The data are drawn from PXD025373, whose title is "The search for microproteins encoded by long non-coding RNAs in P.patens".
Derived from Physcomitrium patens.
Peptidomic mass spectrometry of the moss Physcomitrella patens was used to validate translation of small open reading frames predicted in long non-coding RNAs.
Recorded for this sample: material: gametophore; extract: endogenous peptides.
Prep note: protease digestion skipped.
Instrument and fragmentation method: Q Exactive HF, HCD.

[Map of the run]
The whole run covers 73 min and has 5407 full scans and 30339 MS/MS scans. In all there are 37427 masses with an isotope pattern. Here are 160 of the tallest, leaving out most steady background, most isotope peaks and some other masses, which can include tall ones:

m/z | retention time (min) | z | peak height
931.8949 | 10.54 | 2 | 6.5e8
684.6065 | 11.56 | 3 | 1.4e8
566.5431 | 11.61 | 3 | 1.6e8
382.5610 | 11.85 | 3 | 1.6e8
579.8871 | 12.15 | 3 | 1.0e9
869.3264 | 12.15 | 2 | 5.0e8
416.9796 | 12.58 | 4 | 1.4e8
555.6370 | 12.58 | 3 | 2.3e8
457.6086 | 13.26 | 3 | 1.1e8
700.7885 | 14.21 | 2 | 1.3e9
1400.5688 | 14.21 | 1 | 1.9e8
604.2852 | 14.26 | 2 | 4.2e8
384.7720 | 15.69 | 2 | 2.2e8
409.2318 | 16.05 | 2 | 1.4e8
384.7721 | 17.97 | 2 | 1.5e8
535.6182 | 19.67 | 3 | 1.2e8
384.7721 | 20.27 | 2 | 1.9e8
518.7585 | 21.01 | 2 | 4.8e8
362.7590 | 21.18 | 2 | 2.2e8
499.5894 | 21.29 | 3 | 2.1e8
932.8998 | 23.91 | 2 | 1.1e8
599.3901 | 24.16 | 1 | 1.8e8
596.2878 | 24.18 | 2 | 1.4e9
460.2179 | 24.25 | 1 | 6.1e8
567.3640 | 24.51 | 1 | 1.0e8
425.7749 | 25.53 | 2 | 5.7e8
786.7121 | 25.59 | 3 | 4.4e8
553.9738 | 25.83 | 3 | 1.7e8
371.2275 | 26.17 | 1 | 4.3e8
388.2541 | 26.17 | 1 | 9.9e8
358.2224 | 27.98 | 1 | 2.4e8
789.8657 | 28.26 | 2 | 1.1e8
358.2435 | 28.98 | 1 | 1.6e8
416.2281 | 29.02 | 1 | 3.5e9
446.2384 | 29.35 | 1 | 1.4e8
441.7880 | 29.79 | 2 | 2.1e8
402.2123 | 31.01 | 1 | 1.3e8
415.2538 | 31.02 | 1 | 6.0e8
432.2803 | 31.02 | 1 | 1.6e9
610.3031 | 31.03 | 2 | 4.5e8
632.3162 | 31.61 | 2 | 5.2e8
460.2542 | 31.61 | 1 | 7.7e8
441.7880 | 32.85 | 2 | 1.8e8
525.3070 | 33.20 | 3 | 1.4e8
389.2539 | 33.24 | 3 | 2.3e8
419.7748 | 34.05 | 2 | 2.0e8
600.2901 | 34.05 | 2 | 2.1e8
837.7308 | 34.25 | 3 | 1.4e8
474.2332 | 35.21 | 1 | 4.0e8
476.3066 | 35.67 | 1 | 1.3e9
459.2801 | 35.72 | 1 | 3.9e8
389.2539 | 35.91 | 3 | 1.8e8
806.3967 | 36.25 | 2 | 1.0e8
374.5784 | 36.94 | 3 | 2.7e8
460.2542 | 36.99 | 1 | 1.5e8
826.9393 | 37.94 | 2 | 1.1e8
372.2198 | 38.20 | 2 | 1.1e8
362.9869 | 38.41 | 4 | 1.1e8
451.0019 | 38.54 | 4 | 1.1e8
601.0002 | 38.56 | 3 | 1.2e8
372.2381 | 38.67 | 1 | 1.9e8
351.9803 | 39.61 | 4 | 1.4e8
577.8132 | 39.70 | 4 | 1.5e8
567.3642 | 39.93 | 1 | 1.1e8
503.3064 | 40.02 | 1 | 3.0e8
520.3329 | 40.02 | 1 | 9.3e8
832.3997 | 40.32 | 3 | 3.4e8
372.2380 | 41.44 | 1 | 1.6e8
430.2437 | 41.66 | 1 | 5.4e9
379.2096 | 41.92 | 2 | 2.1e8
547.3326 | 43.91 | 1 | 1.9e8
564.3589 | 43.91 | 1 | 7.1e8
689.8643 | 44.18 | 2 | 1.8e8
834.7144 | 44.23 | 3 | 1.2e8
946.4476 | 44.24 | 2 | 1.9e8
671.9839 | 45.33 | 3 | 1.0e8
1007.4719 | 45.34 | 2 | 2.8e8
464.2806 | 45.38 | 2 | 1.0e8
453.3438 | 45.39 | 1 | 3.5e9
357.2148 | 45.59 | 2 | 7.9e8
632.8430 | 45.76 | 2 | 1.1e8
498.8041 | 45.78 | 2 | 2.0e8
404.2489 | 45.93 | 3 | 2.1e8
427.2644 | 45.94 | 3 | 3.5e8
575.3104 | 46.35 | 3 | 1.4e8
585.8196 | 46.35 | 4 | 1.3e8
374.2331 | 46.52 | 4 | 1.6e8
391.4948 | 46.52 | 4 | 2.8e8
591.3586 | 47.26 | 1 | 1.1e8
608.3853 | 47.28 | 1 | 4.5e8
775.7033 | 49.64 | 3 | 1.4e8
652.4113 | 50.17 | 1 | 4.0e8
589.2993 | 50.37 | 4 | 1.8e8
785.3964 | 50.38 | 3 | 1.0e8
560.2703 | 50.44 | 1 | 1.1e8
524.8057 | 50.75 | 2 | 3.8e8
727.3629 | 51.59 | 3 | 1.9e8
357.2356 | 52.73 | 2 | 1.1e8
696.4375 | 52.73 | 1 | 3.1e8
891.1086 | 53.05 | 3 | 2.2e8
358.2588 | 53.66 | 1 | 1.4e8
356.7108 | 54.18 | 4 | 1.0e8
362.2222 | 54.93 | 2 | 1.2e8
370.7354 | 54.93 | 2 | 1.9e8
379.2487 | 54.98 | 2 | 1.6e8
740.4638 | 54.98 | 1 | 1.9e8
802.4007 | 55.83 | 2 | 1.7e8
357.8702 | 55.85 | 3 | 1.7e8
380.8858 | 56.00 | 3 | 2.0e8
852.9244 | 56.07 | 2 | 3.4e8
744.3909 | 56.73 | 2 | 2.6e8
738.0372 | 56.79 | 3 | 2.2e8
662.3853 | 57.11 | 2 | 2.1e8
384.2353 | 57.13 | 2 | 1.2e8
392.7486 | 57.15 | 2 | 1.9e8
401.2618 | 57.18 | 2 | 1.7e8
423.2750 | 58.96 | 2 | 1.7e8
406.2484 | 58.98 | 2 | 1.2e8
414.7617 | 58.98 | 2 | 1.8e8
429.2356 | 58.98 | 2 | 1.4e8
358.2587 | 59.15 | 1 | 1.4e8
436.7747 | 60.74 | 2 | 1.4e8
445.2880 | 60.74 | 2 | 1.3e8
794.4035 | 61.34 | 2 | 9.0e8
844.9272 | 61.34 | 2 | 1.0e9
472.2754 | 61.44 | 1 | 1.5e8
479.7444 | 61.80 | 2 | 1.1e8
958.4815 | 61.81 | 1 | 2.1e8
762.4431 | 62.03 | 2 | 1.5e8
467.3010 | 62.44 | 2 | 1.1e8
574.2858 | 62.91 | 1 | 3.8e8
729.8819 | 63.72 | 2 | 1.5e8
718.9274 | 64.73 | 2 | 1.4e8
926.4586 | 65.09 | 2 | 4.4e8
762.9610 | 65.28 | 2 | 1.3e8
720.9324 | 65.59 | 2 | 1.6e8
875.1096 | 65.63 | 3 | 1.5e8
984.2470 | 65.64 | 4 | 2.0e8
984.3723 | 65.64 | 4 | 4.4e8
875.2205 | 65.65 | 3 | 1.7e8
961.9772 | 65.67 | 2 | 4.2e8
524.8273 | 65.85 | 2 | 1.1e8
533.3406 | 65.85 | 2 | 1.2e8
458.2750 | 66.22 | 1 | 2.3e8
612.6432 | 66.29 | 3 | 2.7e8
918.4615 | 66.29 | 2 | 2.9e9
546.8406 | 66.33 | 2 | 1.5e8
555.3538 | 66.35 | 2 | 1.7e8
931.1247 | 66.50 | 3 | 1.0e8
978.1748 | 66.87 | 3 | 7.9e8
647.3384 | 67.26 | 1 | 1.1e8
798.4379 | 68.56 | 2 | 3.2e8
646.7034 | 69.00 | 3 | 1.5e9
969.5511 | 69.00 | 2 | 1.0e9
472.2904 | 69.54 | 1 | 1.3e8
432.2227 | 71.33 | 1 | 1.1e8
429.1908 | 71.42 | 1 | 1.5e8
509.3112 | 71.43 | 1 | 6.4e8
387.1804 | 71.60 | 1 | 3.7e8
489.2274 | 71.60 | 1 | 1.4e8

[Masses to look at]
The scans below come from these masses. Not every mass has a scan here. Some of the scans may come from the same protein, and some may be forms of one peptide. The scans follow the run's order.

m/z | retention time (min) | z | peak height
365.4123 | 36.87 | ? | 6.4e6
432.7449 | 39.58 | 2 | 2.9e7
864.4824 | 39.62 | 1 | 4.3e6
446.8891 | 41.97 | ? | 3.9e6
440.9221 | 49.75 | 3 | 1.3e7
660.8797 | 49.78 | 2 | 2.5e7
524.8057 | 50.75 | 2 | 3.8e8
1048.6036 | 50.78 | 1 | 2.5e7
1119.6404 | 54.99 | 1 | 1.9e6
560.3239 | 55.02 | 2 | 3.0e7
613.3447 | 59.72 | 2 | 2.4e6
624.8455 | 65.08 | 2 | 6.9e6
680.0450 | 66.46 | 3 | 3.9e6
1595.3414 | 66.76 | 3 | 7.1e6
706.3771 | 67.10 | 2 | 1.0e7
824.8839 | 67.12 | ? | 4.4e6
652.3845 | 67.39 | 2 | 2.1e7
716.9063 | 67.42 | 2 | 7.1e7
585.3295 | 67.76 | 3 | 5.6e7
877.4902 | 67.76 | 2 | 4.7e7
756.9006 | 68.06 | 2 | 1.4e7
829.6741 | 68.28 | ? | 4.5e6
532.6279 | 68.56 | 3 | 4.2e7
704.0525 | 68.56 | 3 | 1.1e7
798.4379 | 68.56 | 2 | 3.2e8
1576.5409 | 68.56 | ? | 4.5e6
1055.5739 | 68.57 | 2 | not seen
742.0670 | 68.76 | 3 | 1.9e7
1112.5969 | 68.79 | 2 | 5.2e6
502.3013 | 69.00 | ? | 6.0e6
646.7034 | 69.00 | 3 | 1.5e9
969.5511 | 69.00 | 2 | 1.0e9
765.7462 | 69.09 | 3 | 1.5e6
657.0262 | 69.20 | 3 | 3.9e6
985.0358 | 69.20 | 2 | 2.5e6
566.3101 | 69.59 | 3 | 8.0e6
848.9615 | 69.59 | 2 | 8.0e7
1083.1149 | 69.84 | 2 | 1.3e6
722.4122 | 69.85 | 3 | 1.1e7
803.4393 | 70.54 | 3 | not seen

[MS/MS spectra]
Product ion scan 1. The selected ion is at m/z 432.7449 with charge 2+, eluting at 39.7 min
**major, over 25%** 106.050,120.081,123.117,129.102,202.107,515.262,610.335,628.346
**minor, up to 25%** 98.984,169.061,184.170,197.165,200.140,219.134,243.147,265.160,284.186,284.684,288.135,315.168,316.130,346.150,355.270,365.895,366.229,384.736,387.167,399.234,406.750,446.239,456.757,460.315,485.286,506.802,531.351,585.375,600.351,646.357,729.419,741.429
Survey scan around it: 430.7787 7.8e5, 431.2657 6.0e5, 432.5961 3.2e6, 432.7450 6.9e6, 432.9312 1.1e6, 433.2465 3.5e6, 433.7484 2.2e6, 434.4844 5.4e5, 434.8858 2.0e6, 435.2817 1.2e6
Rank 1: EGFAKIIS - probable
Peaks accounted for:
106.050  y1
120.081  immonium F
169.061  b2-H2O
200.140  internal AK
219.134  y2
315.168  b6-NH3²⁺
316.130  b3-H2O
355.270  internal KII
387.167  b4-H2O
460.315  y4
515.262  b5-H2O
531.351  y5
628.346  b6-H2O
646.357  b6
741.429  b7-H2O

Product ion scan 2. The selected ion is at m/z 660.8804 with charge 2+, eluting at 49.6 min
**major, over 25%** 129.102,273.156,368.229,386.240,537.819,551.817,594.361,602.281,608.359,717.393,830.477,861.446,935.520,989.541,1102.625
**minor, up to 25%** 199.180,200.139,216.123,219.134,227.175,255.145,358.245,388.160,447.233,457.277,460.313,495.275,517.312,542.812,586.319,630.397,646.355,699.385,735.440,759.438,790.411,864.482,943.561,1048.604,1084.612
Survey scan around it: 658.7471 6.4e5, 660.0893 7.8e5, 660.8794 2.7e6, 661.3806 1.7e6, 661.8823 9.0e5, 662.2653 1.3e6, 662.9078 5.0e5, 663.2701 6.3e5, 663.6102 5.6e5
Compared with scan 1, the neutral mass is about 456.27 Da heavier. Recurring here: scan 1's y2 and y4. Shifted by that mass: that scan's b6 to 1102.625 (b11 here).
Rank 1: GSKIAEGFAKIIS - secure
Peaks accounted for:
199.180  internal II-CO
200.139  internal AK
219.134  y2
227.175  internal II
255.145  b3-H2O
273.156  b3
358.245  a4
386.240  b4
457.277  b5
460.313  y4
495.275  b10²⁺
542.812  b11-H2O²⁺
551.817  b11²⁺
586.319  b6
608.359  b12²⁺
735.440  y7
790.411  b8
861.446  b9
864.482  y8
935.520  y9
989.541  b10
1048.604  y10
1084.612  b11-H2O
1102.625  b11

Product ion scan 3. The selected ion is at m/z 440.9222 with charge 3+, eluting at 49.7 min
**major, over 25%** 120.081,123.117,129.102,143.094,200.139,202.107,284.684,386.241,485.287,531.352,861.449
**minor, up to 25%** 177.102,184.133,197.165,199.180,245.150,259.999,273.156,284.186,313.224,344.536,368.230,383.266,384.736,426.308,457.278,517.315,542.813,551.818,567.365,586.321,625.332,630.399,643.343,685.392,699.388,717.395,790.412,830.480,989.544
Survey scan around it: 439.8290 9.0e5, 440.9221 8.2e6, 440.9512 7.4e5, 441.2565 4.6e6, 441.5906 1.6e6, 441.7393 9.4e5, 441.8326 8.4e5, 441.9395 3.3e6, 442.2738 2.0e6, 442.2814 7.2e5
The same neutral mass as scan 2, at another charge and at about the same time. The peaks in common include that scan's b3, b4, b5, b6, b8, b9, b10 and b11²⁺.
Rank 1: GSKIAEGFAKIIS - secure
Peaks accounted for:
120.081  immonium F
273.156  b3
313.224  internal KIA
386.241  b4
426.308  internal AKII
457.278  b5
531.352  y5
542.813  b11-H2O²⁺
551.818  b11²⁺
586.321  b6
625.332  b7-H2O
643.343  b7
790.412  b8
861.449  b9
989.544  b10

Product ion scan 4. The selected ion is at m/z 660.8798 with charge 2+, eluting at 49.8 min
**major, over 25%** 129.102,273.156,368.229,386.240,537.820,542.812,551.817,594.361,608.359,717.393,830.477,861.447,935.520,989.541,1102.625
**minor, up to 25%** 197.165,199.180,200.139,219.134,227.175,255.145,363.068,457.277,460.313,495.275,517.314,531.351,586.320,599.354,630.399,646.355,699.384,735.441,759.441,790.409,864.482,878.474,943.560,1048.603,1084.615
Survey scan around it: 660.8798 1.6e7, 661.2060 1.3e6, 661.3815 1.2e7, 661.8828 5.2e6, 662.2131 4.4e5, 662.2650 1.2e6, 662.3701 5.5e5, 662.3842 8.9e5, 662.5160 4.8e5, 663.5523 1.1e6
The same neutral mass as scan 3, in a different charge state and at about the same time. The peaks in common include that scan's b4, b5, b6, b8, b9, b10, b11²⁺ and y5.
Rank 1: GSKIAEGFAKIIS - secure
Peaks accounted for:
199.180  internal II-CO
200.139  internal AK
219.134  y2
227.175  internal II
255.145  b3-H2O
273.156  b3
386.240  b4
457.277  b5
460.313  y4
495.275  b10²⁺
531.351  y5
542.812  b11-H2O²⁺
551.817  b11²⁺
586.320  b6
599.354  b12-H2O²⁺
608.359  b12²⁺
735.441  y7
790.409  b8
861.447  b9
864.482  y8
935.520  y9
989.541  b10
1048.603  y10
1084.615  b11-H2O
1102.625  b11

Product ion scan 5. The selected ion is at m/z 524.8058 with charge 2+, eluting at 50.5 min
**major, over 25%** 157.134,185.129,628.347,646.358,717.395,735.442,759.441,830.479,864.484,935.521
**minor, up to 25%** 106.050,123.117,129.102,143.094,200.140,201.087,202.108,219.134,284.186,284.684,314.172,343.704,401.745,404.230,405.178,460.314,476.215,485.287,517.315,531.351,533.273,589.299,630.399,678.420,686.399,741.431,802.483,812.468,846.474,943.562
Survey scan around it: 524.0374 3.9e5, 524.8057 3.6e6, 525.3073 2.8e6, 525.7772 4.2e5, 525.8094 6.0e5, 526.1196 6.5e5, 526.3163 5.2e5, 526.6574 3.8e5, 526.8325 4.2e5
Compared with scan 1, the neutral mass is about 184.12 Da heavier. Shared peaks include that scan's y1, y2, y4 and y5. Shifted by that mass: scan 1's b6 to 830.479 (b8 here).
Rank 1: IAEGFAKIIS - secure
Peaks accounted for:
106.050  y1
157.134  a2
185.129  b2
200.140  internal AK
201.087  internal AE
219.134  y2
314.172  b3
404.230  internal GFAK
405.178  internal AEGF
460.314  y4
531.351  y5
589.299  b6
678.420  y6
717.395  b7
735.442  y7
802.483  a8
812.468  b8-H2O
830.479  b8
846.474  y8-H2O
864.484  y8
935.521  y9
943.562  b9

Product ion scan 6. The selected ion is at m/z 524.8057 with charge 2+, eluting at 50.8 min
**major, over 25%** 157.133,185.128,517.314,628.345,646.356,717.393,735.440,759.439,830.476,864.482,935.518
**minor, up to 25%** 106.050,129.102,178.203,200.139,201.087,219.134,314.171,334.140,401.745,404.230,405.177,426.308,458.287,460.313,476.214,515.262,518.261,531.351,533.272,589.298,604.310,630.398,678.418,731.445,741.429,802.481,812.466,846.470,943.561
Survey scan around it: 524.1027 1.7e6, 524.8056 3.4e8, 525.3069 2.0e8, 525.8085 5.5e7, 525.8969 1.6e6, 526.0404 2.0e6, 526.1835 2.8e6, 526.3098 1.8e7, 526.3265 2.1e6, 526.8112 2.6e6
Same precursor as scan 5 and at about the same time. Shared peaks include scan 5's y1, y2, y4, y5, y6, y7, y8 and y9.
Rank 1: IAEGFAKIIS - secure
Peaks accounted for:
106.050  y1
157.133  a2
185.128  b2
200.139  internal AK
201.087  internal AE
219.134  y2
314.171  b3
334.140  internal EGF
404.230  internal GFAK
405.177  internal AEGF
426.308  internal AKII
460.313  y4
518.261  b5
531.351  y5
589.298  b6
678.418  y6
717.393  b7
735.440  y7
802.481  a8
812.466  b8-H2O
830.476  b8
846.470  y8-H2O
864.482  y8
935.518  y9
943.561  b9

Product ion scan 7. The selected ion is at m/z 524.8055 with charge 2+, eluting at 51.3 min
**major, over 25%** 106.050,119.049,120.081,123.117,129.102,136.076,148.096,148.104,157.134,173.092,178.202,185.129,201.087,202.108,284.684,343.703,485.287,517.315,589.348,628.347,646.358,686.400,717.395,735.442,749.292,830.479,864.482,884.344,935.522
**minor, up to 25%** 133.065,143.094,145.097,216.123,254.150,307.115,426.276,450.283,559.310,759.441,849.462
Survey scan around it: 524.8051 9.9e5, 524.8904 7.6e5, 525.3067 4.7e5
The same precursor as scan 6. Shared peaks include that scan's b2, b7, b8, y1, y7, y8 and y9.
Rank 1: IAEGFAKIIS - secure
Peaks accounted for:
106.050  y1
120.081  immonium F
157.134  a2
185.129  b2
717.395  b7
735.442  y7
830.479  b8
864.482  y8
935.522  y9

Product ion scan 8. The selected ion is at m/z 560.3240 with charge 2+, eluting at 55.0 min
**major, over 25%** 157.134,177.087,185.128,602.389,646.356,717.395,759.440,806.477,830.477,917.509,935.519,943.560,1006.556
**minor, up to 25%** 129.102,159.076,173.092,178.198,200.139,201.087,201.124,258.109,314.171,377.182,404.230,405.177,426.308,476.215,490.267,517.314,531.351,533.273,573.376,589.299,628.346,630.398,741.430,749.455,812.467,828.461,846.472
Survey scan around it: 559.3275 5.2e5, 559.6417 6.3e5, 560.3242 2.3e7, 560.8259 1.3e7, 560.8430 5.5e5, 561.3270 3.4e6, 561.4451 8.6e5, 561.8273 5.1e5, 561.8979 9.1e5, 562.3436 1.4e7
Relative to scan 5, the neutral mass is about 71.04 Da heavier. The peaks in common include scan 5's b2, b3, b6, b7, b8 and b9. Shifted by that mass: scan 5's y1 to 177.087 (y2 here), y4 to 531.351 (y5 here), y5 to 602.389 (y6 here), y6 to 749.455 (y7 here), y7 to 806.477 (y8 here).
Rank 1: IAEGFAKIISA - secure
Peaks accounted for:
157.134  a2
159.076  y2-H2O
173.092  internal AE-CO
177.087  y2
185.128  b2
200.139  internal AK
201.087  internal AE
201.124  internal IS
258.109  internal AEG
314.171  b3
404.230  internal GFAK
405.177  internal AEGF
426.308  internal AKII
531.351  y5
589.299  b6
602.389  y6
717.395  b7
749.455  y7
806.477  y8
812.467  b8-H2O
830.477  b8
917.509  y9-H2O
935.519  y9
943.560  b9
1006.556  y10

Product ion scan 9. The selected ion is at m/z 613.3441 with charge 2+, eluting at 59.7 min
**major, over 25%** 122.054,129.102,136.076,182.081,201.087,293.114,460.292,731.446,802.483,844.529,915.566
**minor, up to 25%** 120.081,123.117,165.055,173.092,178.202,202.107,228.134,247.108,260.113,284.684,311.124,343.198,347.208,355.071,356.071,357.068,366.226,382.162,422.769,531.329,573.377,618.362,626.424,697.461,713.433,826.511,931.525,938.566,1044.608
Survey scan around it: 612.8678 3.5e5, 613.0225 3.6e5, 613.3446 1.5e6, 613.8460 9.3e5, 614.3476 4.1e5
Rank 1: FAKIISAIAEY - secure
Peaks accounted for:
120.081  immonium F
136.076  immonium Y
173.092  internal AE-CO
182.081  y1
201.087  internal AE
293.114  y2-H2O
311.124  y2
343.198  internal SAIA
347.208  b3
366.226  b7²⁺
382.162  y3
422.769  b8²⁺
460.292  b4
573.377  b5
713.433  b7-H2O
731.446  b7
844.529  b8
915.566  b9
1044.608  b10

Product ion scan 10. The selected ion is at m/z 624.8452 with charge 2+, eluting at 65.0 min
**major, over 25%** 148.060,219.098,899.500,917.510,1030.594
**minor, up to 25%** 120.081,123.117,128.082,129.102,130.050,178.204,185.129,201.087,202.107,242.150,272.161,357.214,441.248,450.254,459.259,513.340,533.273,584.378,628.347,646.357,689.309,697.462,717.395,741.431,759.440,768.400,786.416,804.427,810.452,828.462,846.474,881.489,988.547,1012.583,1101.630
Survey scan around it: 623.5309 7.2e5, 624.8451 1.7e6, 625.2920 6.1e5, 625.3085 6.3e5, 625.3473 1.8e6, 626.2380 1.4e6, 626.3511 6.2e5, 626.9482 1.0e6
Rank 1: EGFAKIISAIAE - secure
Peaks accounted for:
120.081  immonium F
130.050  y1-H2O
148.060  y1
185.129  internal AI
201.087  y2-H2O
219.098  y2
272.161  internal ISA
450.254  b9-H2O²⁺
459.259  b9²⁺
533.273  b5
628.347  b6-H2O
646.357  b6
741.431  b7-H2O
759.440  b7
828.462  b8-H2O
846.474  b8
899.500  b9-H2O
917.510  b9
1012.583  b10-H2O
1030.594  b10
1101.630  b11

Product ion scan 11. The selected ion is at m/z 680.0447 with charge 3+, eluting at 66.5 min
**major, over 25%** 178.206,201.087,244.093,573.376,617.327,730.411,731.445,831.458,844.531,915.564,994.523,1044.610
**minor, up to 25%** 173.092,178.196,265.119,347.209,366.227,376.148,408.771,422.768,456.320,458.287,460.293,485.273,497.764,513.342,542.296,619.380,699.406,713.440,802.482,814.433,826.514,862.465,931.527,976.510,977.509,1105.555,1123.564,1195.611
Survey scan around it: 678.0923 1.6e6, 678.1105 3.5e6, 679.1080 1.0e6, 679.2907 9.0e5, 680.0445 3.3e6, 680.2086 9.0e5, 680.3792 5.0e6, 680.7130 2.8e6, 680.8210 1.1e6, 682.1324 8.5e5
Compared with scan 9, the neutral mass is about 812.44 Da heavier. Recurring here: scan 9's b4, b5, b7, b7²⁺, b8, b8²⁺, b9 and b10. Moved by the same mass: scan 9's y1 to 994.523 (y9 here), y2 to 1123.564 (y10 here).
Rank 1: FAKIISAIAEYTIKINEGG - secure
Peaks accounted for:
173.092  internal AE-CO
201.087  internal AE
244.093  y3-H2O
265.119  internal YT
347.209  b3
366.227  b7²⁺
376.148  y4
422.768  b8²⁺
456.320  internal TIKI
458.287  b9²⁺
460.293  b4
485.273  internal KINE
497.764  y9²⁺
573.376  b5
617.327  y6
713.440  b7-H2O
730.411  y7
731.445  b7
814.433  y8-NH3
826.514  b8-H2O
831.458  y8
844.531  b8
915.564  b9
976.510  y9-H2O
994.523  y9
1044.610  b10
1105.555  y10-H2O
1123.564  y10

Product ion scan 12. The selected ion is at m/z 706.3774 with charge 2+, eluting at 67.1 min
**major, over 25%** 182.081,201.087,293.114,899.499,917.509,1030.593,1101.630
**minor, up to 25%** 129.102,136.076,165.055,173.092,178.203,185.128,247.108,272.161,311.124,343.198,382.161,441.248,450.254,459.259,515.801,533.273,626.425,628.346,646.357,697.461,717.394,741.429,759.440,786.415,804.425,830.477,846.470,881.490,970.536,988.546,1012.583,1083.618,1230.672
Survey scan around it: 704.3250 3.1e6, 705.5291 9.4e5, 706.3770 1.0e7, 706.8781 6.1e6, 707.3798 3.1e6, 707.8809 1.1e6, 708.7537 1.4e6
Against scan 10, the neutral mass is about 163.06 Da heavier. Recurring here: that scan's b5, b6, b7, b8, b9, b9²⁺, b10 and b11. Shifted by that mass: that scan's y1 to 311.124 (y2 here), y2 to 382.161 (y3 here).
Rank 1: EGFAKIISAIAEY - secure
Peaks accounted for:
136.076  immonium Y
173.092  internal AE-CO
182.081  y1
185.128  internal AI
201.087  internal AE
272.161  internal ISA
293.114  y2-H2O
311.124  y2
343.198  internal SAIA
382.161  y3
450.254  b9-H2O²⁺
459.259  b9²⁺
515.801  b10²⁺
533.273  b5
628.346  b6-H2O
646.357  b6
741.429  b7-H2O
759.440  b7
846.470  b8
899.499  b9-H2O
917.509  b9
1012.583  b10-H2O
1030.593  b10
1083.618  b11-H2O
1101.630  b11
1230.672  b12

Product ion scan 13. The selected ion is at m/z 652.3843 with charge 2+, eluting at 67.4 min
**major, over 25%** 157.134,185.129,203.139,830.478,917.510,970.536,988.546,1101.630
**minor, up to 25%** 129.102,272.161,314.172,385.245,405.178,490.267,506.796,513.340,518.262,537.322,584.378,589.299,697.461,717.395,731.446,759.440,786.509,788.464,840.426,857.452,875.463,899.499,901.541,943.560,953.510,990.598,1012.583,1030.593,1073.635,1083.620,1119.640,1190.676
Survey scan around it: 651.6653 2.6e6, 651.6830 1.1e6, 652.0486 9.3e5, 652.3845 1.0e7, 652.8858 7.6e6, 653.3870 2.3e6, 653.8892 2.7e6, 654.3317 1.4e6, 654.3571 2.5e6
Relative to scan 8, the neutral mass is about 184.12 Da heavier. Recurring here: that scan's b2, b3, b6, b7, b8 and b9. Shifted by that mass: that scan's y6 to 786.509 (y8 here), y8 to 990.598 (y10 here), y9 to 1119.640 (y11 here), y10 to 1190.676 (y12 here).
Rank 1: IAEGFAKIISAIA - secure
Peaks accounted for:
157.134  a2
185.129  b2
203.139  y2
272.161  internal ISA
314.172  b3
385.245  y8-NH3²⁺
405.178  internal AEGF
490.267  a5
506.796  b10-H2O²⁺
518.262  b5
589.299  b6
697.461  y7-H2O
717.395  b7
786.509  y8
830.478  b8
943.560  b9
990.598  y10
1012.583  b10-H2O
1030.593  b10
1073.635  a11
1083.620  b11-H2O
1101.630  b11
1119.640  y11
1190.676  y12

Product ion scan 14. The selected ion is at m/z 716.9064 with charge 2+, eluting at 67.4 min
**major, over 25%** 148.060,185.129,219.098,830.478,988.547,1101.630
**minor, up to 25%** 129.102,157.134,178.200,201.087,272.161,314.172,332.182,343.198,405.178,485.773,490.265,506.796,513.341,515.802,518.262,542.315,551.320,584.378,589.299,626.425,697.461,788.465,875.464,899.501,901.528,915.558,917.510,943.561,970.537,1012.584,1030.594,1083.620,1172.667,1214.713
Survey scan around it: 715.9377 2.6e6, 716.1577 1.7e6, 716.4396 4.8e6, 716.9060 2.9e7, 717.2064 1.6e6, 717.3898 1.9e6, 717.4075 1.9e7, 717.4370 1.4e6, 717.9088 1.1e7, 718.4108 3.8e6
Compared with scan 13, the neutral mass is about 129.04 Da heavier. Recurring here: that scan's b2, b3, b5, b6, b8, b9, b10 and b11. Shifted by that mass: scan 13's y2 to 332.182 (y3 here), y8 to 915.558 (y9 here).
Rank 1: IAEGFAKIISAIAE - secure
Peaks accounted for:
148.060  y1
157.134  a2
185.129  b2
201.087  y2-H2O
219.098  y2
272.161  internal ISA
314.172  b3
332.182  y3
343.198  internal SAIA
405.178  internal AEGF
490.265  a5
506.796  b10-H2O²⁺
515.802  b10²⁺
518.262  b5
542.315  b11-H2O²⁺
551.320  b11²⁺
589.299  b6
830.478  b8
915.558  y9
943.561  b9
1012.584  b10-H2O
1030.594  b10
1083.620  b11-H2O
1101.630  b11
1214.713  b12

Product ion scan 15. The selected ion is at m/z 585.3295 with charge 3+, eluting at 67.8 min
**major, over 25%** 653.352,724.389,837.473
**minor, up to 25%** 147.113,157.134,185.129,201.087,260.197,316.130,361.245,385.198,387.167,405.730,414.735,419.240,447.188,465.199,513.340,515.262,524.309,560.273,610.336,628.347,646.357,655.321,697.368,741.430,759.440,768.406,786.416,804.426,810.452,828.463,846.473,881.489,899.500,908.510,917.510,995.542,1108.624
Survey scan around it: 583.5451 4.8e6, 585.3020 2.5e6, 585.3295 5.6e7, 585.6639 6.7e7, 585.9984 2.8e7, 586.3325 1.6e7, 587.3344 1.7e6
Against scan 12, this peptide measures about 342.23 Da heavier. The peaks in common include that scan's b6, b7, b8 and b9. Moved by the same mass: scan 12's y1 to 524.309 (y4 here), y2 to 653.352 (y5 here), y3 to 724.389 (y6 here).
Rank 1: EGFAKIISAIAEYTIK - secure
Peaks accounted for:
147.113  y1
157.134  internal AI-CO
185.129  internal AI
201.087  internal AE
260.197  y2
316.130  b3-H2O
361.245  y3
387.167  b4-H2O
414.735  b8-H2O²⁺
419.240  y7²⁺
465.199  internal AEYT
515.262  b5-H2O
524.309  y4
628.347  b6-H2O
646.357  b6
653.352  y5
697.368  b13²⁺
724.389  y6
741.430  b7-H2O
759.440  b7
828.463  b8-H2O
837.473  y7
846.473  b8
899.500  b9-H2O
908.510  y8
917.510  b9
995.542  y9
1108.624  y10

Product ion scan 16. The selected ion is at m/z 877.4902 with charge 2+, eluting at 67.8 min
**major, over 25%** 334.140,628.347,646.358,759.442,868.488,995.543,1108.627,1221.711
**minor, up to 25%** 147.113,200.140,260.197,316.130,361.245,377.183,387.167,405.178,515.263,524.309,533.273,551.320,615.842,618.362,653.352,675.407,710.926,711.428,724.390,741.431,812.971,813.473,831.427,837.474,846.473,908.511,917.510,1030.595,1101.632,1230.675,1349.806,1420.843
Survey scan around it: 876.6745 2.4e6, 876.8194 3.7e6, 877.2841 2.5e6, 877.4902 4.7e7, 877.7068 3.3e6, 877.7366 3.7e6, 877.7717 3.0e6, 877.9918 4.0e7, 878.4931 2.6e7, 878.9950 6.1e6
The same neutral mass as scan 15, at another charge and at about the same time. Recurring here: scan 15's y3, y4, y5, y6, y7, y8, y9 and y10.
Rank 1: EGFAKIISAIAEYTIK - secure
Peaks accounted for:
147.113  y1
200.140  internal AK
260.197  y2
316.130  b3-H2O
334.140  b3
361.245  y3
377.183  a4
387.167  b4-H2O
405.178  b4
515.263  b5-H2O
524.309  y4
533.273  b5
551.320  b11²⁺
615.842  b12²⁺
618.362  a6
628.347  b6-H2O
646.358  b6
653.352  y5
675.407  y12²⁺
710.926  y13²⁺
711.428  y13²⁺ M+1
724.390  y6
741.431  b7-H2O
759.442  b7
812.971  y15²⁺
813.473  y15²⁺ M+1
837.474  y7
846.473  b8
868.488  p-H2O²⁺
908.511  y8
917.510  b9
995.543  y9
1030.595  b10
1101.632  b11
1108.627  y10
1221.711  y11
1230.675  b12
1349.806  y12
1420.843  y13

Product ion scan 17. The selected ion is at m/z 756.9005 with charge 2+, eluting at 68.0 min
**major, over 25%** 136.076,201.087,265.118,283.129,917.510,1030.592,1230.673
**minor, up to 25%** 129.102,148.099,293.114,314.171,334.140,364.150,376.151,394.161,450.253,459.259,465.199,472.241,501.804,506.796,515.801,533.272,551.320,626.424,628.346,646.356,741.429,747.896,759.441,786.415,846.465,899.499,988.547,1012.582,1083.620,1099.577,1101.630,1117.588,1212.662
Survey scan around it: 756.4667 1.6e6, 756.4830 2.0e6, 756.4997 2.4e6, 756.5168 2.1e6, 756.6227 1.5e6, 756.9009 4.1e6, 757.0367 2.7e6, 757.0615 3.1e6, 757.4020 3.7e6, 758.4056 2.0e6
Against scan 12, this peptide measures about 101.05 Da heavier. Shared peaks include scan 12's b7, b8, b9, b9²⁺, b10, b10²⁺, b11 and b12. Shifted by that mass: that scan's y1 to 283.129 (y2 here).
Rank 1: EGFAKIISAIAEYT - secure
Peaks accounted for:
136.076  immonium Y
201.087  internal AE
265.118  y2-H2O
283.129  y2
293.114  internal EY
314.171  internal IAE
334.140  b3
364.150  internal AEY
394.161  y3-H2O
450.253  b9-H2O²⁺
459.259  b9²⁺
465.199  y4-H2O
506.796  b10-H2O²⁺
515.801  b10²⁺
533.272  b5
551.320  b11²⁺
628.346  b6-H2O
646.356  b6
741.429  b7-H2O
747.896  p-H2O²⁺
759.441  b7
846.465  b8
899.499  b9-H2O
917.510  b9
1012.582  b10-H2O
1030.592  b10
1083.620  b11-H2O
1101.630  b11
1212.662  b12-H2O
1230.673  b12

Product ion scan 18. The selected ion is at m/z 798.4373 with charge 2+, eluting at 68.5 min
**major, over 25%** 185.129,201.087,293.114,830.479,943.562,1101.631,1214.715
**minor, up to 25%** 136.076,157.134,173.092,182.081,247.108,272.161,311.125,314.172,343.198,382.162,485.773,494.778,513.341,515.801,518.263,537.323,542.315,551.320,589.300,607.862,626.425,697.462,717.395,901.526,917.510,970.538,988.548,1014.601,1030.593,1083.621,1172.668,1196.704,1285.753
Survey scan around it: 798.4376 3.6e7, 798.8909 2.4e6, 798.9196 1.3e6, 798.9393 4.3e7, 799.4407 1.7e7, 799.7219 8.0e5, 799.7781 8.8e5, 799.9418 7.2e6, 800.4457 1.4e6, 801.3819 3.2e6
Relative to scan 14, this peptide measures about 163.06 Da heavier. The peaks in common include scan 14's b6, b8, b9, b10, b10²⁺, b11, b11²⁺ and b12. Moved by the same mass: scan 14's y1 to 311.125 (y2 here), y2 to 382.162 (y3 here).
Rank 1: IAEGFAKIISAIAEY - secure
Peaks accounted for:
136.076  immonium Y
157.134  a2
173.092  internal AE-CO
182.081  y1
185.129  b2
201.087  internal AE
272.161  internal ISA
293.114  y2-H2O
311.125  y2
314.172  b3
343.198  internal SAIA
382.162  y3
515.801  b10²⁺
518.263  b5
542.315  b11-H2O²⁺
551.320  b11²⁺
589.300  b6
607.862  b12²⁺
717.395  b7
830.479  b8
943.562  b9
1030.593  b10
1083.621  b11-H2O
1101.631  b11
1196.704  b12-H2O
1214.715  b12
1285.753  b13

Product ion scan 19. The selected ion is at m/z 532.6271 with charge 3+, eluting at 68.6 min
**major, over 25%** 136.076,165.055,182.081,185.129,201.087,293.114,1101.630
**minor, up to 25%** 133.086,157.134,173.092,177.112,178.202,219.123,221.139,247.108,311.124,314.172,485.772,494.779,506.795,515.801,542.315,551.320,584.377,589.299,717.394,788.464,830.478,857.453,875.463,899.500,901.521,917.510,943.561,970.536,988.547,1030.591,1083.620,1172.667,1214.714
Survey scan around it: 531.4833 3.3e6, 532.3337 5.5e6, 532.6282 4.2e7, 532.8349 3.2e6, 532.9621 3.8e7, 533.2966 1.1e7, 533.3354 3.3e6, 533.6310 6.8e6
Same neutral mass as scan 18, in a different charge state and at about the same time. The peaks in common include that scan's b9, b10, b10²⁺, b11, b11²⁺, b12, y1 and y2.
Rank 1: IAEGFAKIISAIAEY - secure
Peaks accounted for:
136.076  immonium Y
157.134  a2
173.092  internal AE-CO
182.081  y1
185.129  b2
201.087  internal AE
293.114  y2-H2O
311.124  y2
314.172  b3
506.795  b10-H2O²⁺
515.801  b10²⁺
542.315  b11-H2O²⁺
551.320  b11²⁺
589.299  b6
717.394  b7
830.478  b8
943.561  b9
1030.591  b10
1083.620  b11-H2O
1101.630  b11
1214.714  b12

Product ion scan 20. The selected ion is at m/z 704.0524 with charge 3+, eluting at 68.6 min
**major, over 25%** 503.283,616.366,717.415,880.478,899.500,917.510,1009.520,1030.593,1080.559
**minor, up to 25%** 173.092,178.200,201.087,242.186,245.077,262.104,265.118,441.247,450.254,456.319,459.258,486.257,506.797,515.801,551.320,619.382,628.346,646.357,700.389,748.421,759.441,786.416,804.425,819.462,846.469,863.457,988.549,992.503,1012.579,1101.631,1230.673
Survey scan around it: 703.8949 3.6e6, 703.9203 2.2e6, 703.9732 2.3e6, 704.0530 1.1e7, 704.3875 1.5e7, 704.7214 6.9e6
Compared with scan 15, this peptide measures about 356.17 Da heavier. Recurring here: that scan's b6, b7, b8 and b9. Shifted by that mass: that scan's y1 to 503.283 (y4 here), y2 to 616.366 (y5 here), y3 to 717.415 (y6 here), y4 to 880.478 (y7 here), y5 to 1009.520 (y8 here).
Rank 1: EGFAKIISAIAEYTIKINE - secure
Peaks accounted for:
173.092  internal AE-CO
201.087  internal AE
242.186  internal KI
245.077  y2-NH3
262.104  y2
265.118  internal YT
450.254  b9-H2O²⁺
456.319  internal TIKI
459.258  b9²⁺
486.257  y4-NH3
503.283  y4
506.797  b10-H2O²⁺
515.801  b10²⁺
551.320  b11²⁺
616.366  y5
628.346  b6-H2O
646.357  b6
700.389  y6-NH3
717.415  y6
759.441  b7
846.469  b8
863.457  y7-NH3
880.478  y7
899.500  b9-H2O
917.510  b9
992.503  y8-NH3
1009.520  y8
1012.579  b10-H2O
1030.593  b10
1080.559  y9
1101.631  b11
1230.673  b12

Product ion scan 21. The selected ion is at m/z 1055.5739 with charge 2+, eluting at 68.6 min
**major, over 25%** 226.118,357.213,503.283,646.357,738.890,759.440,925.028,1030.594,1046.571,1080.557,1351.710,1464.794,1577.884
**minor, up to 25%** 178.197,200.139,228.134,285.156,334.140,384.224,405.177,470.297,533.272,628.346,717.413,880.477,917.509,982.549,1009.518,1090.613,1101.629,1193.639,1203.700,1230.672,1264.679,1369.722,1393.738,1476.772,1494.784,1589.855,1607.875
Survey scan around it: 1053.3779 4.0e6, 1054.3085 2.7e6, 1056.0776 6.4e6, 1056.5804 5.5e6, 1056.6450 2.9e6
The same neutral mass as scan 20, at another charge and at about the same time. Shared peaks include that scan's b10, b11, b12, y4, y6, y7, y8 and y9.
Rank 1: EGFAKIISAIAEYTIKINE - secure
Peaks accounted for:
200.139  internal AK
228.134  internal IN
334.140  b3
405.177  b4
503.283  y4
533.272  b5
628.346  b6-H2O
646.357  b6
717.413  y6
738.890  b14-H2O²⁺
759.440  b7
880.477  y7
917.509  b9
925.028  b17²⁺
982.549  y18-NH3²⁺
1009.518  y8
1030.594  b10
1046.571  p-H2O²⁺
1080.557  y9
1101.629  b11
1193.639  y10
1230.672  b12
1264.679  y11
1351.710  y12
1393.738  b13
1464.794  y13
1476.772  b14-H2O
1494.784  b14
1577.884  y14
1589.855  b15-H2O
1607.875  b15

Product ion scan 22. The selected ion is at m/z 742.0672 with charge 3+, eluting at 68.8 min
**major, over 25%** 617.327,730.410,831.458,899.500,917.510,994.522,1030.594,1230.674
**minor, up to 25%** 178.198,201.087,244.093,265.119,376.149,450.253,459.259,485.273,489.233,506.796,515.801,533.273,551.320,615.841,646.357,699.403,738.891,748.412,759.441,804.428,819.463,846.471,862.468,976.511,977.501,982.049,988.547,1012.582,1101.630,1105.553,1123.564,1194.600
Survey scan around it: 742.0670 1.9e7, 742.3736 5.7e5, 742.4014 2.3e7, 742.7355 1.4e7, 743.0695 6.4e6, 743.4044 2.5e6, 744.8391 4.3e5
Relative to scan 20, the neutral mass is about 114.04 Da heavier. Recurring here: that scan's b8, b9, b9²⁺, b10, b10²⁺, b11, b11²⁺ and b12. Shifted by that mass: that scan's y2 to 376.149 (y4 here), y4 to 617.327 (y6 here), y5 to 730.410 (y7 here), y6 to 831.458 (y8 here), y7 to 994.522 (y9 here).
Rank 1: EGFAKIISAIAEYTIKINEGG - secure
Peaks accounted for:
201.087  internal AE
244.093  y3-H2O
265.119  internal YT
376.149  y4
450.253  b9-H2O²⁺
459.259  b9²⁺
485.273  internal KINE
489.233  y5
506.796  b10-H2O²⁺
515.801  b10²⁺
533.273  b5
551.320  b11²⁺
615.841  b12²⁺
617.327  y6
646.357  b6
730.410  y7
738.891  b14-H2O²⁺
759.441  b7
831.458  y8
846.471  b8
899.500  b9-H2O
917.510  b9
976.511  y9-H2O
977.501  y9-NH3
982.049  b18²⁺
994.522  y9
1012.582  b10-H2O
1030.594  b10
1101.630  b11
1105.553  y10-H2O
1123.564  y10
1194.600  y11
1230.674  b12

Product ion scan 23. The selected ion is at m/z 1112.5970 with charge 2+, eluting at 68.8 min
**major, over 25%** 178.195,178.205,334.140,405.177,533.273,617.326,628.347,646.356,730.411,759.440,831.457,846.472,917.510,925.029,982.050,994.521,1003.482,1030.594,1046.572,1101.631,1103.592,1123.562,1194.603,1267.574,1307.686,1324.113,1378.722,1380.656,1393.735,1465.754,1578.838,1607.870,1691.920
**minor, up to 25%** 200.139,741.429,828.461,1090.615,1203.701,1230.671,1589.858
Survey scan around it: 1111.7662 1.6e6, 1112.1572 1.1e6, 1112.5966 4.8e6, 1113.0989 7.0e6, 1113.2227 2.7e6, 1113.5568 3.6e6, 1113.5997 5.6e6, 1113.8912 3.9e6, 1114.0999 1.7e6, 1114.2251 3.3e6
Same neutral mass as scan 22, at another charge and at about the same time. Shared peaks include scan 22's b12, b18²⁺, y6, y7, y8, y9, y10 and y11.
Rank 1: EGFAKIISAIAEYTIKINEGG - secure
Peaks accounted for:
200.139  internal AK
334.140  b3
405.177  b4
533.273  b5
617.326  y6
628.347  b6-H2O
646.356  b6
730.411  y7
741.429  b7-H2O
759.440  b7
828.461  b8-H2O
831.457  y8
846.472  b8
917.510  b9
925.029  b17²⁺
982.050  b18²⁺
994.521  y9
1030.594  b10
1046.572  b19²⁺
1101.631  b11
1103.592  p-H2O²⁺
1123.562  y10
1194.603  y11
1230.671  b12
1307.686  y12
1378.722  y13
1393.735  b13
1465.754  y14
1578.838  y15
1589.858  b15-H2O
1607.870  b15
1691.920  y16

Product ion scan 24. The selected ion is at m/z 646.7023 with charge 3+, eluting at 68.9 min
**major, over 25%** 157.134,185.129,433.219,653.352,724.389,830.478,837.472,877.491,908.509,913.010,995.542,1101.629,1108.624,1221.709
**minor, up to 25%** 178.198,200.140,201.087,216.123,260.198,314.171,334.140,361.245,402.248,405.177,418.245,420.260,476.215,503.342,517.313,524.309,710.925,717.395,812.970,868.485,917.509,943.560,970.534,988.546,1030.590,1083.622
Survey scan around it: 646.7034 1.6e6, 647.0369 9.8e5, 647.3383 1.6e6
Against scan 15, this peptide measures about 184.12 Da heavier. Shared peaks include that scan's y3, y4, y5, y6, y7, y8, y9 and y10. Shifted by that mass: scan 15's b6 to 830.478 (b8 here), b7 to 943.560 (b9 here), b8 to 1030.590 (b10 here), b9 to 1101.629 (b11 here).
Rank 1: IAEGFAKIISAIAEYTIK - secure
Peaks accounted for:
157.134  a2
185.129  b2
200.140  internal AK
201.087  internal AE
260.198  y2
314.171  b3
334.140  internal EGF
361.245  y3
405.177  internal AEGF
524.309  y4
653.352  y5
710.925  y13²⁺
717.395  b7
724.389  y6
812.970  y15²⁺
830.478  b8
837.472  y7
868.485  y16-H2O²⁺
877.491  y16²⁺
908.509  y8
913.010  y17²⁺
943.560  b9
995.542  y9
1030.590  b10
1083.622  b11-H2O
1101.629  b11
1108.624  y10
1221.709  y11

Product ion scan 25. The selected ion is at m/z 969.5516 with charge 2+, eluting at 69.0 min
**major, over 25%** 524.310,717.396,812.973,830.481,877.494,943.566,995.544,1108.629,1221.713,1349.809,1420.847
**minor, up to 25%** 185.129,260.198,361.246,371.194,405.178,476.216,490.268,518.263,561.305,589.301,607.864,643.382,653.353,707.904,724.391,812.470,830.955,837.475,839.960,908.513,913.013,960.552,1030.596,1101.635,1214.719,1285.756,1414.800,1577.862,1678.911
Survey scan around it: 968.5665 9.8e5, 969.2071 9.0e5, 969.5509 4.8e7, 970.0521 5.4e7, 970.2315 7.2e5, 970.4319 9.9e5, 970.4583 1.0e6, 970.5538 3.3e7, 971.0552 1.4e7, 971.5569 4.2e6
Same neutral mass as scan 24, in a different charge state and at about the same time. Recurring here: that scan's y7, y8, y9, y10, y11, y15²⁺, y16²⁺ and y17²⁺.
Rank 1: IAEGFAKIISAIAEYTIK - secure
Peaks accounted for:
185.129  b2
260.198  y2
361.246  y3
371.194  b4
405.178  internal AEGF
490.268  a5
518.263  b5
524.310  y4
561.305  a6
589.301  b6
607.864  b12²⁺
643.382  b13²⁺
653.353  y5
707.904  b14²⁺
717.396  b7
724.391  y6
812.470  b8-H2O
812.973  y15²⁺
830.481  b8
830.955  b16-H2O²⁺
837.475  y7
839.960  b16²⁺
877.494  y16²⁺
908.513  y8
913.013  y17²⁺
943.566  b9
960.552  p-H2O²⁺
995.544  y9
1030.596  b10
1101.635  b11
1108.629  y10
1214.719  b12
1221.713  y11
1285.756  b13
1349.809  y12
1414.800  b14
1420.847  y13
1577.862  b15
1678.911  b16

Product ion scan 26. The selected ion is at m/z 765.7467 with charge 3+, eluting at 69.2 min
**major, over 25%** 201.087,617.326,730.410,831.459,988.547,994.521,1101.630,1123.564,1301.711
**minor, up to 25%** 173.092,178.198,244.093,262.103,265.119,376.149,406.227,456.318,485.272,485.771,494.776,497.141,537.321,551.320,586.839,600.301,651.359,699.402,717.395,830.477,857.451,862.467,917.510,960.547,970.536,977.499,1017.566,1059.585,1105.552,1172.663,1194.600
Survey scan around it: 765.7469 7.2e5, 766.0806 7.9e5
Against scan 22, the neutral mass is about 71.04 Da heavier. Shared peaks include that scan's y4, y6, y7, y8, y9, y10 and y11. Moved by the same mass, divided by the ion's charge: scan 22's b6 to 717.395 (b7 here), b7 to 830.477 (b8 here), b8 to 917.510 (b9 here), b9 to 988.547 (b10 here), b9²⁺ to 494.776 (b10²⁺ here).
Rank 1: AEGFAKIISAIAEYTIKINEGG - secure
Peaks accounted for:
173.092  a2
201.087  b2
244.093  y3-H2O
262.103  y3
265.119  internal YT
376.149  y4
456.318  internal TIKI
485.272  internal KINE
485.771  b10-H2O²⁺
494.776  b10²⁺
551.320  b11²⁺
586.839  b12²⁺
600.301  y6-NH3
617.326  y6
651.359  b13²⁺
717.395  b7
730.410  y7
830.477  b8
831.459  y8
917.510  b9
960.547  b18²⁺
970.536  b10-H2O
977.499  y9-NH3
988.547  b10
994.521  y9
1017.566  b19²⁺
1101.630  b11
1105.552  y10-H2O
1123.564  y10
1172.663  b12
1194.600  y11
1301.711  b13

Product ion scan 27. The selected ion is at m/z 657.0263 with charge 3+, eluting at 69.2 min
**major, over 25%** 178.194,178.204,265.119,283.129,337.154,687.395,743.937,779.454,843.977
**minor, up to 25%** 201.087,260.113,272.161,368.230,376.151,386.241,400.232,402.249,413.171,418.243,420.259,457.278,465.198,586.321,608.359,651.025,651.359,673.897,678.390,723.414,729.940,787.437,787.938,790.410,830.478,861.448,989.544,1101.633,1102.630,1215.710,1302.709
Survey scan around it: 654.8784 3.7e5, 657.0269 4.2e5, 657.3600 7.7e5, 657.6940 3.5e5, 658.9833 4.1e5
Compared with scan 17, the neutral mass is about 456.27 Da heavier. Shared peaks include scan 17's y2. Shifted by that mass, divided by the ion's charge: that scan's b3 to 790.410 (b8 here), b5 to 989.544 (b10 here), b6 to 1102.630 (b11 here), b7 to 1215.710 (b12 here), b9²⁺ to 687.395 (b14²⁺ here).
Rank 1: GSKIAEGFAKIISAIAEYT - secure
Peaks accounted for:
201.087  internal AE
265.119  y2-H2O
272.161  internal ISA
283.129  y2
368.230  b4-H2O
386.241  b4
457.278  b5
465.198  y4-H2O
586.321  b6
608.359  b12²⁺
651.025  p-H2O³⁺
651.359  p-H2O³⁺ M+1
678.390  b14-H2O²⁺
687.395  b14²⁺
743.937  b15²⁺
779.454  b16²⁺
790.410  b8
843.977  b17²⁺
861.448  b9
989.544  b10
1102.630  b11
1215.710  b12

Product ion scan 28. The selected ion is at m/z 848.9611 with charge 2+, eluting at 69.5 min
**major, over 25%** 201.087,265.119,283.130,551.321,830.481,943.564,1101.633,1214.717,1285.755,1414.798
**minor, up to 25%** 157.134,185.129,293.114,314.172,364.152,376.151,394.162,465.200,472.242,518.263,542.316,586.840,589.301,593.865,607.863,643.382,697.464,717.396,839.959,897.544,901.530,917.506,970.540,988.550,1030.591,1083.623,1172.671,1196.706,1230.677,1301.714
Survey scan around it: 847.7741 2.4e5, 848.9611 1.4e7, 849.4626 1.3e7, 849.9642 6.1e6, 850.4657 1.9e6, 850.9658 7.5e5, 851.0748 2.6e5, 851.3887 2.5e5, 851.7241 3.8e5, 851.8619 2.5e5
Compared with scan 18, the neutral mass is about 101.05 Da heavier. The peaks in common include that scan's b8, b9, b10, b11, b11²⁺, b12, b12²⁺ and b13. Moved by the same mass: that scan's y1 to 283.130 (y2 here).
Rank 1: IAEGFAKIISAIAEYT - secure
Peaks accounted for:
157.134  a2
185.129  b2
201.087  internal AE
265.119  y2-H2O
283.130  y2
293.114  internal EY
314.172  b3
364.152  internal AEY
394.162  y3-H2O
465.200  y4-H2O
518.263  b5
542.316  b11-H2O²⁺
551.321  b11²⁺
589.301  b6
607.863  b12²⁺
643.382  b13²⁺
717.396  b7
830.481  b8
839.959  p-H2O²⁺
943.564  b9
1030.591  b10
1083.623  b11-H2O
1101.633  b11
1196.706  b12-H2O
1214.717  b12
1285.755  b13
1414.798  b14

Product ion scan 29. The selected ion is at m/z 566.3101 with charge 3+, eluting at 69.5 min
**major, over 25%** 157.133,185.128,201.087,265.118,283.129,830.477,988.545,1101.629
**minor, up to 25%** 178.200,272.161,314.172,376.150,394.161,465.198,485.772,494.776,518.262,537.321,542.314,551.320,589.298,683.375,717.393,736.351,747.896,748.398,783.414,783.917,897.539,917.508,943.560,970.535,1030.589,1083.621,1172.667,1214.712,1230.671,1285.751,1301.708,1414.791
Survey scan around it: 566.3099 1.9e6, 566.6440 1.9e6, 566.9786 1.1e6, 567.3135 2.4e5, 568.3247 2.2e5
Same neutral mass as scan 28, in a different charge state and at about the same time. Recurring here: scan 28's b9, b10, b11, b11²⁺, b12, b13, b14 and y2.
Rank 1: IAEGFAKIISAIAEYT - secure
Peaks accounted for:
157.133  a2
185.128  b2
201.087  internal AE
265.118  y2-H2O
272.161  internal ISA
283.129  y2
314.172  b3
394.161  y3-H2O
465.198  y4-H2O
518.262  b5
542.314  b11-H2O²⁺
551.320  b11²⁺
589.298  b6
683.375  y13-H2O²⁺
717.393  b7
736.351  y7-H2O
747.896  y14-H2O²⁺
748.398  y14-H2O²⁺ M+1
783.414  y15-H2O²⁺
783.917  y15-H2O²⁺ M+1
830.477  b8
943.560  b9
1030.589  b10
1083.621  b11-H2O
1101.629  b11
1214.712  b12
1285.751  b13
1414.791  b14

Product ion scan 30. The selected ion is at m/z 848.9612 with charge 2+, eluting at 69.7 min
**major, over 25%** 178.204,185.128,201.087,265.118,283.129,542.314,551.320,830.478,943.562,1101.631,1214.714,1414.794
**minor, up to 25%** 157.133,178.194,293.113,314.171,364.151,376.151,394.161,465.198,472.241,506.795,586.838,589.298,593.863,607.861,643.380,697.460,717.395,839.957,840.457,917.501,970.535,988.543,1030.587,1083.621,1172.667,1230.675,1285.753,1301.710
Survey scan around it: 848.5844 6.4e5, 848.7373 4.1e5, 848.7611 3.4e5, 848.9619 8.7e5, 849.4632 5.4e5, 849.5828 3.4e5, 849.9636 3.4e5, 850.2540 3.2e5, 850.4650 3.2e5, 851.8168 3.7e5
Same precursor as scan 28 and at about the same time. The peaks in common include scan 28's b11, b11²⁺, b12, b12²⁺, b13, b13²⁺, b14 and y2.
Rank 1: IAEGFAKIISAIAEYT - secure
Peaks accounted for:
157.133  a2
185.128  b2
201.087  internal AE
265.118  y2-H2O
283.129  y2
293.113  internal EY
314.171  b3
364.151  internal AEY
394.161  y3-H2O
465.198  y4-H2O
506.795  b10-H2O²⁺
542.314  b11-H2O²⁺
551.320  b11²⁺
589.298  b6
607.861  b12²⁺
643.380  b13²⁺
717.395  b7
830.478  b8
839.957  p-H2O²⁺
840.457  p-H2O²⁺ M+1
943.562  b9
1030.587  b10
1083.621  b11-H2O
1101.631  b11
1214.714  b12
1285.753  b13
1414.794  b14

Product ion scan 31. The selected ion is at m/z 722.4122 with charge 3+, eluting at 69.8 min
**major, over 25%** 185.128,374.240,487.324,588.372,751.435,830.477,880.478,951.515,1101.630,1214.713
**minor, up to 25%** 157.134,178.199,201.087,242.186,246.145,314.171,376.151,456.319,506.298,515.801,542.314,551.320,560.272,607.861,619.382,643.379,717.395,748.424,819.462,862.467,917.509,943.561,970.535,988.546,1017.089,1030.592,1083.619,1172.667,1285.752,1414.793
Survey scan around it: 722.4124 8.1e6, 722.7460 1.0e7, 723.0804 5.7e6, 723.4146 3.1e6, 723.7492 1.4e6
Compared with scan 25, this peptide measures about 227.13 Da heavier. Shared peaks include scan 25's b9, b10, b11, b12, b12²⁺, b13, b13²⁺ and b14. Moved by the same mass: scan 25's y2 to 487.324 (y4 here), y3 to 588.372 (y5 here), y4 to 751.435 (y6 here), y5 to 880.478 (y7 here), y6 to 951.515 (y8 here).
Rank 1: IAEGFAKIISAIAEYTIKIN - secure
Peaks accounted for:
157.134  a2
185.128  b2
201.087  internal AE
242.186  internal KI
246.145  y2
314.171  b3
374.240  y3
456.319  internal TIKI
487.324  y4
506.298  internal YTIK
515.801  b10²⁺
542.314  b11-H2O²⁺
551.320  b11²⁺
588.372  y5
607.861  b12²⁺
643.379  b13²⁺
717.395  b7
751.435  y6
830.477  b8
862.467  y7-H2O
880.478  y7
943.561  b9
951.515  y8
1017.089  b19²⁺
1030.592  b10
1083.619  b11-H2O
1101.630  b11
1214.713  b12
1285.752  b13
1414.793  b14

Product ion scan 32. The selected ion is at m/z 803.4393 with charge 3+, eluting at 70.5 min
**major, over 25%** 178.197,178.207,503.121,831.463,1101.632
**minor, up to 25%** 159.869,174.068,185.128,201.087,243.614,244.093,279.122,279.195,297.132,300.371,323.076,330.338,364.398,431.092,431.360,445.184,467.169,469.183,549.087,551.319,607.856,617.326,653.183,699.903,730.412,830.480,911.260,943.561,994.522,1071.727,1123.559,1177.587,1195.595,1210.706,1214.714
Relative to scan 26, the neutral mass is about 113.08 Da heavier. The peaks in common include that scan's y6, y7, y8, y9 and y10. Moved by the same mass, divided by the ion's charge: scan 26's b7 to 830.480 (b8 here), b8 to 943.561 (b9 here), b10 to 1101.632 (b11 here), b10²⁺ to 551.319 (b11²⁺ here), b11 to 1214.714 (b12 here).
Rank 1: IAEGFAKIISAIAEYTIKINEGG - probable
Peaks accounted for:
185.128  b2
244.093  y3-H2O
551.319  b11²⁺
607.856  b12²⁺
617.326  y6
730.412  y7
830.480  b8
831.463  y8
943.561  b9
994.522  y9
1101.632  b11
1123.559  y10
1214.714  b12

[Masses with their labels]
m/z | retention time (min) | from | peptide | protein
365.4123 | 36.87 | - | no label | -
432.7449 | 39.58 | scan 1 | EGFAKIIS | Uncharacterized protein (A0A2K1JIX3)
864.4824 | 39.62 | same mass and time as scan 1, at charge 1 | EGFAKIIS | Uncharacterized protein (A0A2K1JIX3)
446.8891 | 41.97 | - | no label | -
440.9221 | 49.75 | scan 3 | GSKIAEGFAKIIS | Uncharacterized protein (A0A2K1JIX3)
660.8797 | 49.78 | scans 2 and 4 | GSKIAEGFAKIIS | Uncharacterized protein (A0A2K1JIX3)
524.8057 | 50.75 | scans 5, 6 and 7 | IAEGFAKIIS | Uncharacterized protein (A0A2K1JIX3)
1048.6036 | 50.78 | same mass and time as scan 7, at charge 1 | IAEGFAKIIS | Uncharacterized protein (A0A2K1JIX3)
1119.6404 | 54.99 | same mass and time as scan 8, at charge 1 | IAEGFAKIISA | Uncharacterized protein (A0A2K1JIX3)
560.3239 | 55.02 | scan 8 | IAEGFAKIISA | Uncharacterized protein (A0A2K1JIX3)
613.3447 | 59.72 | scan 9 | FAKIISAIAEY | Uncharacterized protein (A0A2K1JIX3)
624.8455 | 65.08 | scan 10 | EGFAKIISAIAE | Uncharacterized protein (A0A2K1JIX3)
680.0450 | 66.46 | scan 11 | FAKIISAIAEYTIKINEGG | Uncharacterized protein (A0A2K1JIX3)
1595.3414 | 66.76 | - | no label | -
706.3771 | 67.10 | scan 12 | EGFAKIISAIAEY | Uncharacterized protein (A0A2K1JIX3)
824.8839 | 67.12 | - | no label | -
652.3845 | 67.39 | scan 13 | IAEGFAKIISAIA | Uncharacterized protein (A0A2K1JIX3)
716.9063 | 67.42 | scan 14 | IAEGFAKIISAIAE | Uncharacterized protein (A0A2K1JIX3)
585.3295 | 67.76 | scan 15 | EGFAKIISAIAEYTIK | Uncharacterized protein (A0A2K1JIX3)
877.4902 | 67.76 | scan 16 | EGFAKIISAIAEYTIK | Uncharacterized protein (A0A2K1JIX3)
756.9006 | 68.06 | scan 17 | EGFAKIISAIAEYT | Uncharacterized protein (A0A2K1JIX3)
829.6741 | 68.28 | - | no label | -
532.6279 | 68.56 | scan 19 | IAEGFAKIISAIAEY | Uncharacterized protein (A0A2K1JIX3)
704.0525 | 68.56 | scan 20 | EGFAKIISAIAEYTIKINE | Uncharacterized protein (A0A2K1JIX3)
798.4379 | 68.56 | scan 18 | IAEGFAKIISAIAEY | Uncharacterized protein (A0A2K1JIX3)
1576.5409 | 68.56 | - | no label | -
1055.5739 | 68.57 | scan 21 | EGFAKIISAIAEYTIKINE | Uncharacterized protein (A0A2K1JIX3)
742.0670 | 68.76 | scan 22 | EGFAKIISAIAEYTIKINEGG | Uncharacterized protein (A0A2K1JIX3)
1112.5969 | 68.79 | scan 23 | EGFAKIISAIAEYTIKINEGG | Uncharacterized protein (A0A2K1JIX3)
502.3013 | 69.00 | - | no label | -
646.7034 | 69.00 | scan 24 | IAEGFAKIISAIAEYTIK | Uncharacterized protein (A0A2K1JIX3)
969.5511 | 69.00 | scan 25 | IAEGFAKIISAIAEYTIK | Uncharacterized protein (A0A2K1JIX3)
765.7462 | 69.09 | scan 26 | AEGFAKIISAIAEYTIKINEGG | Uncharacterized protein (A0A2K1JIX3)
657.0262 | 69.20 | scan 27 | GSKIAEGFAKIISAIAEYT | Uncharacterized protein (A0A2K1JIX3)
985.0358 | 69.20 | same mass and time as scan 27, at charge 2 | GSKIAEGFAKIISAIAEYT | Uncharacterized protein (A0A2K1JIX3)
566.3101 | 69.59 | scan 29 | IAEGFAKIISAIAEYT | Uncharacterized protein (A0A2K1JIX3)
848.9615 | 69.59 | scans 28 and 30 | IAEGFAKIISAIAEYT | Uncharacterized protein (A0A2K1JIX3)
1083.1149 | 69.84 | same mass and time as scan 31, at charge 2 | IAEGFAKIISAIAEYTIKIN | Uncharacterized protein (A0A2K1JIX3)
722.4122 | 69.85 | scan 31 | IAEGFAKIISAIAEYTIKIN | Uncharacterized protein (A0A2K1JIX3)
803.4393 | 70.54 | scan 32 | IAEGFAKIISAIAEYTIKINEGG | Uncharacterized protein (A0A2K1JIX3)

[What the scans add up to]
- Scans 1, 2, 3, 4, 5, 6, 7, 8, 9, 10, 11, 12, 13, 14, 15, 16, 17, 18, 19, 20, 21, 22, 23, 24, 25, 26, 27, 28, 29, 30, 31 and 32: 21 peptides of Uncharacterized protein (LOC112291799, A0A2K1JIX3). These scans cover residues 61-86 of its 543 residues.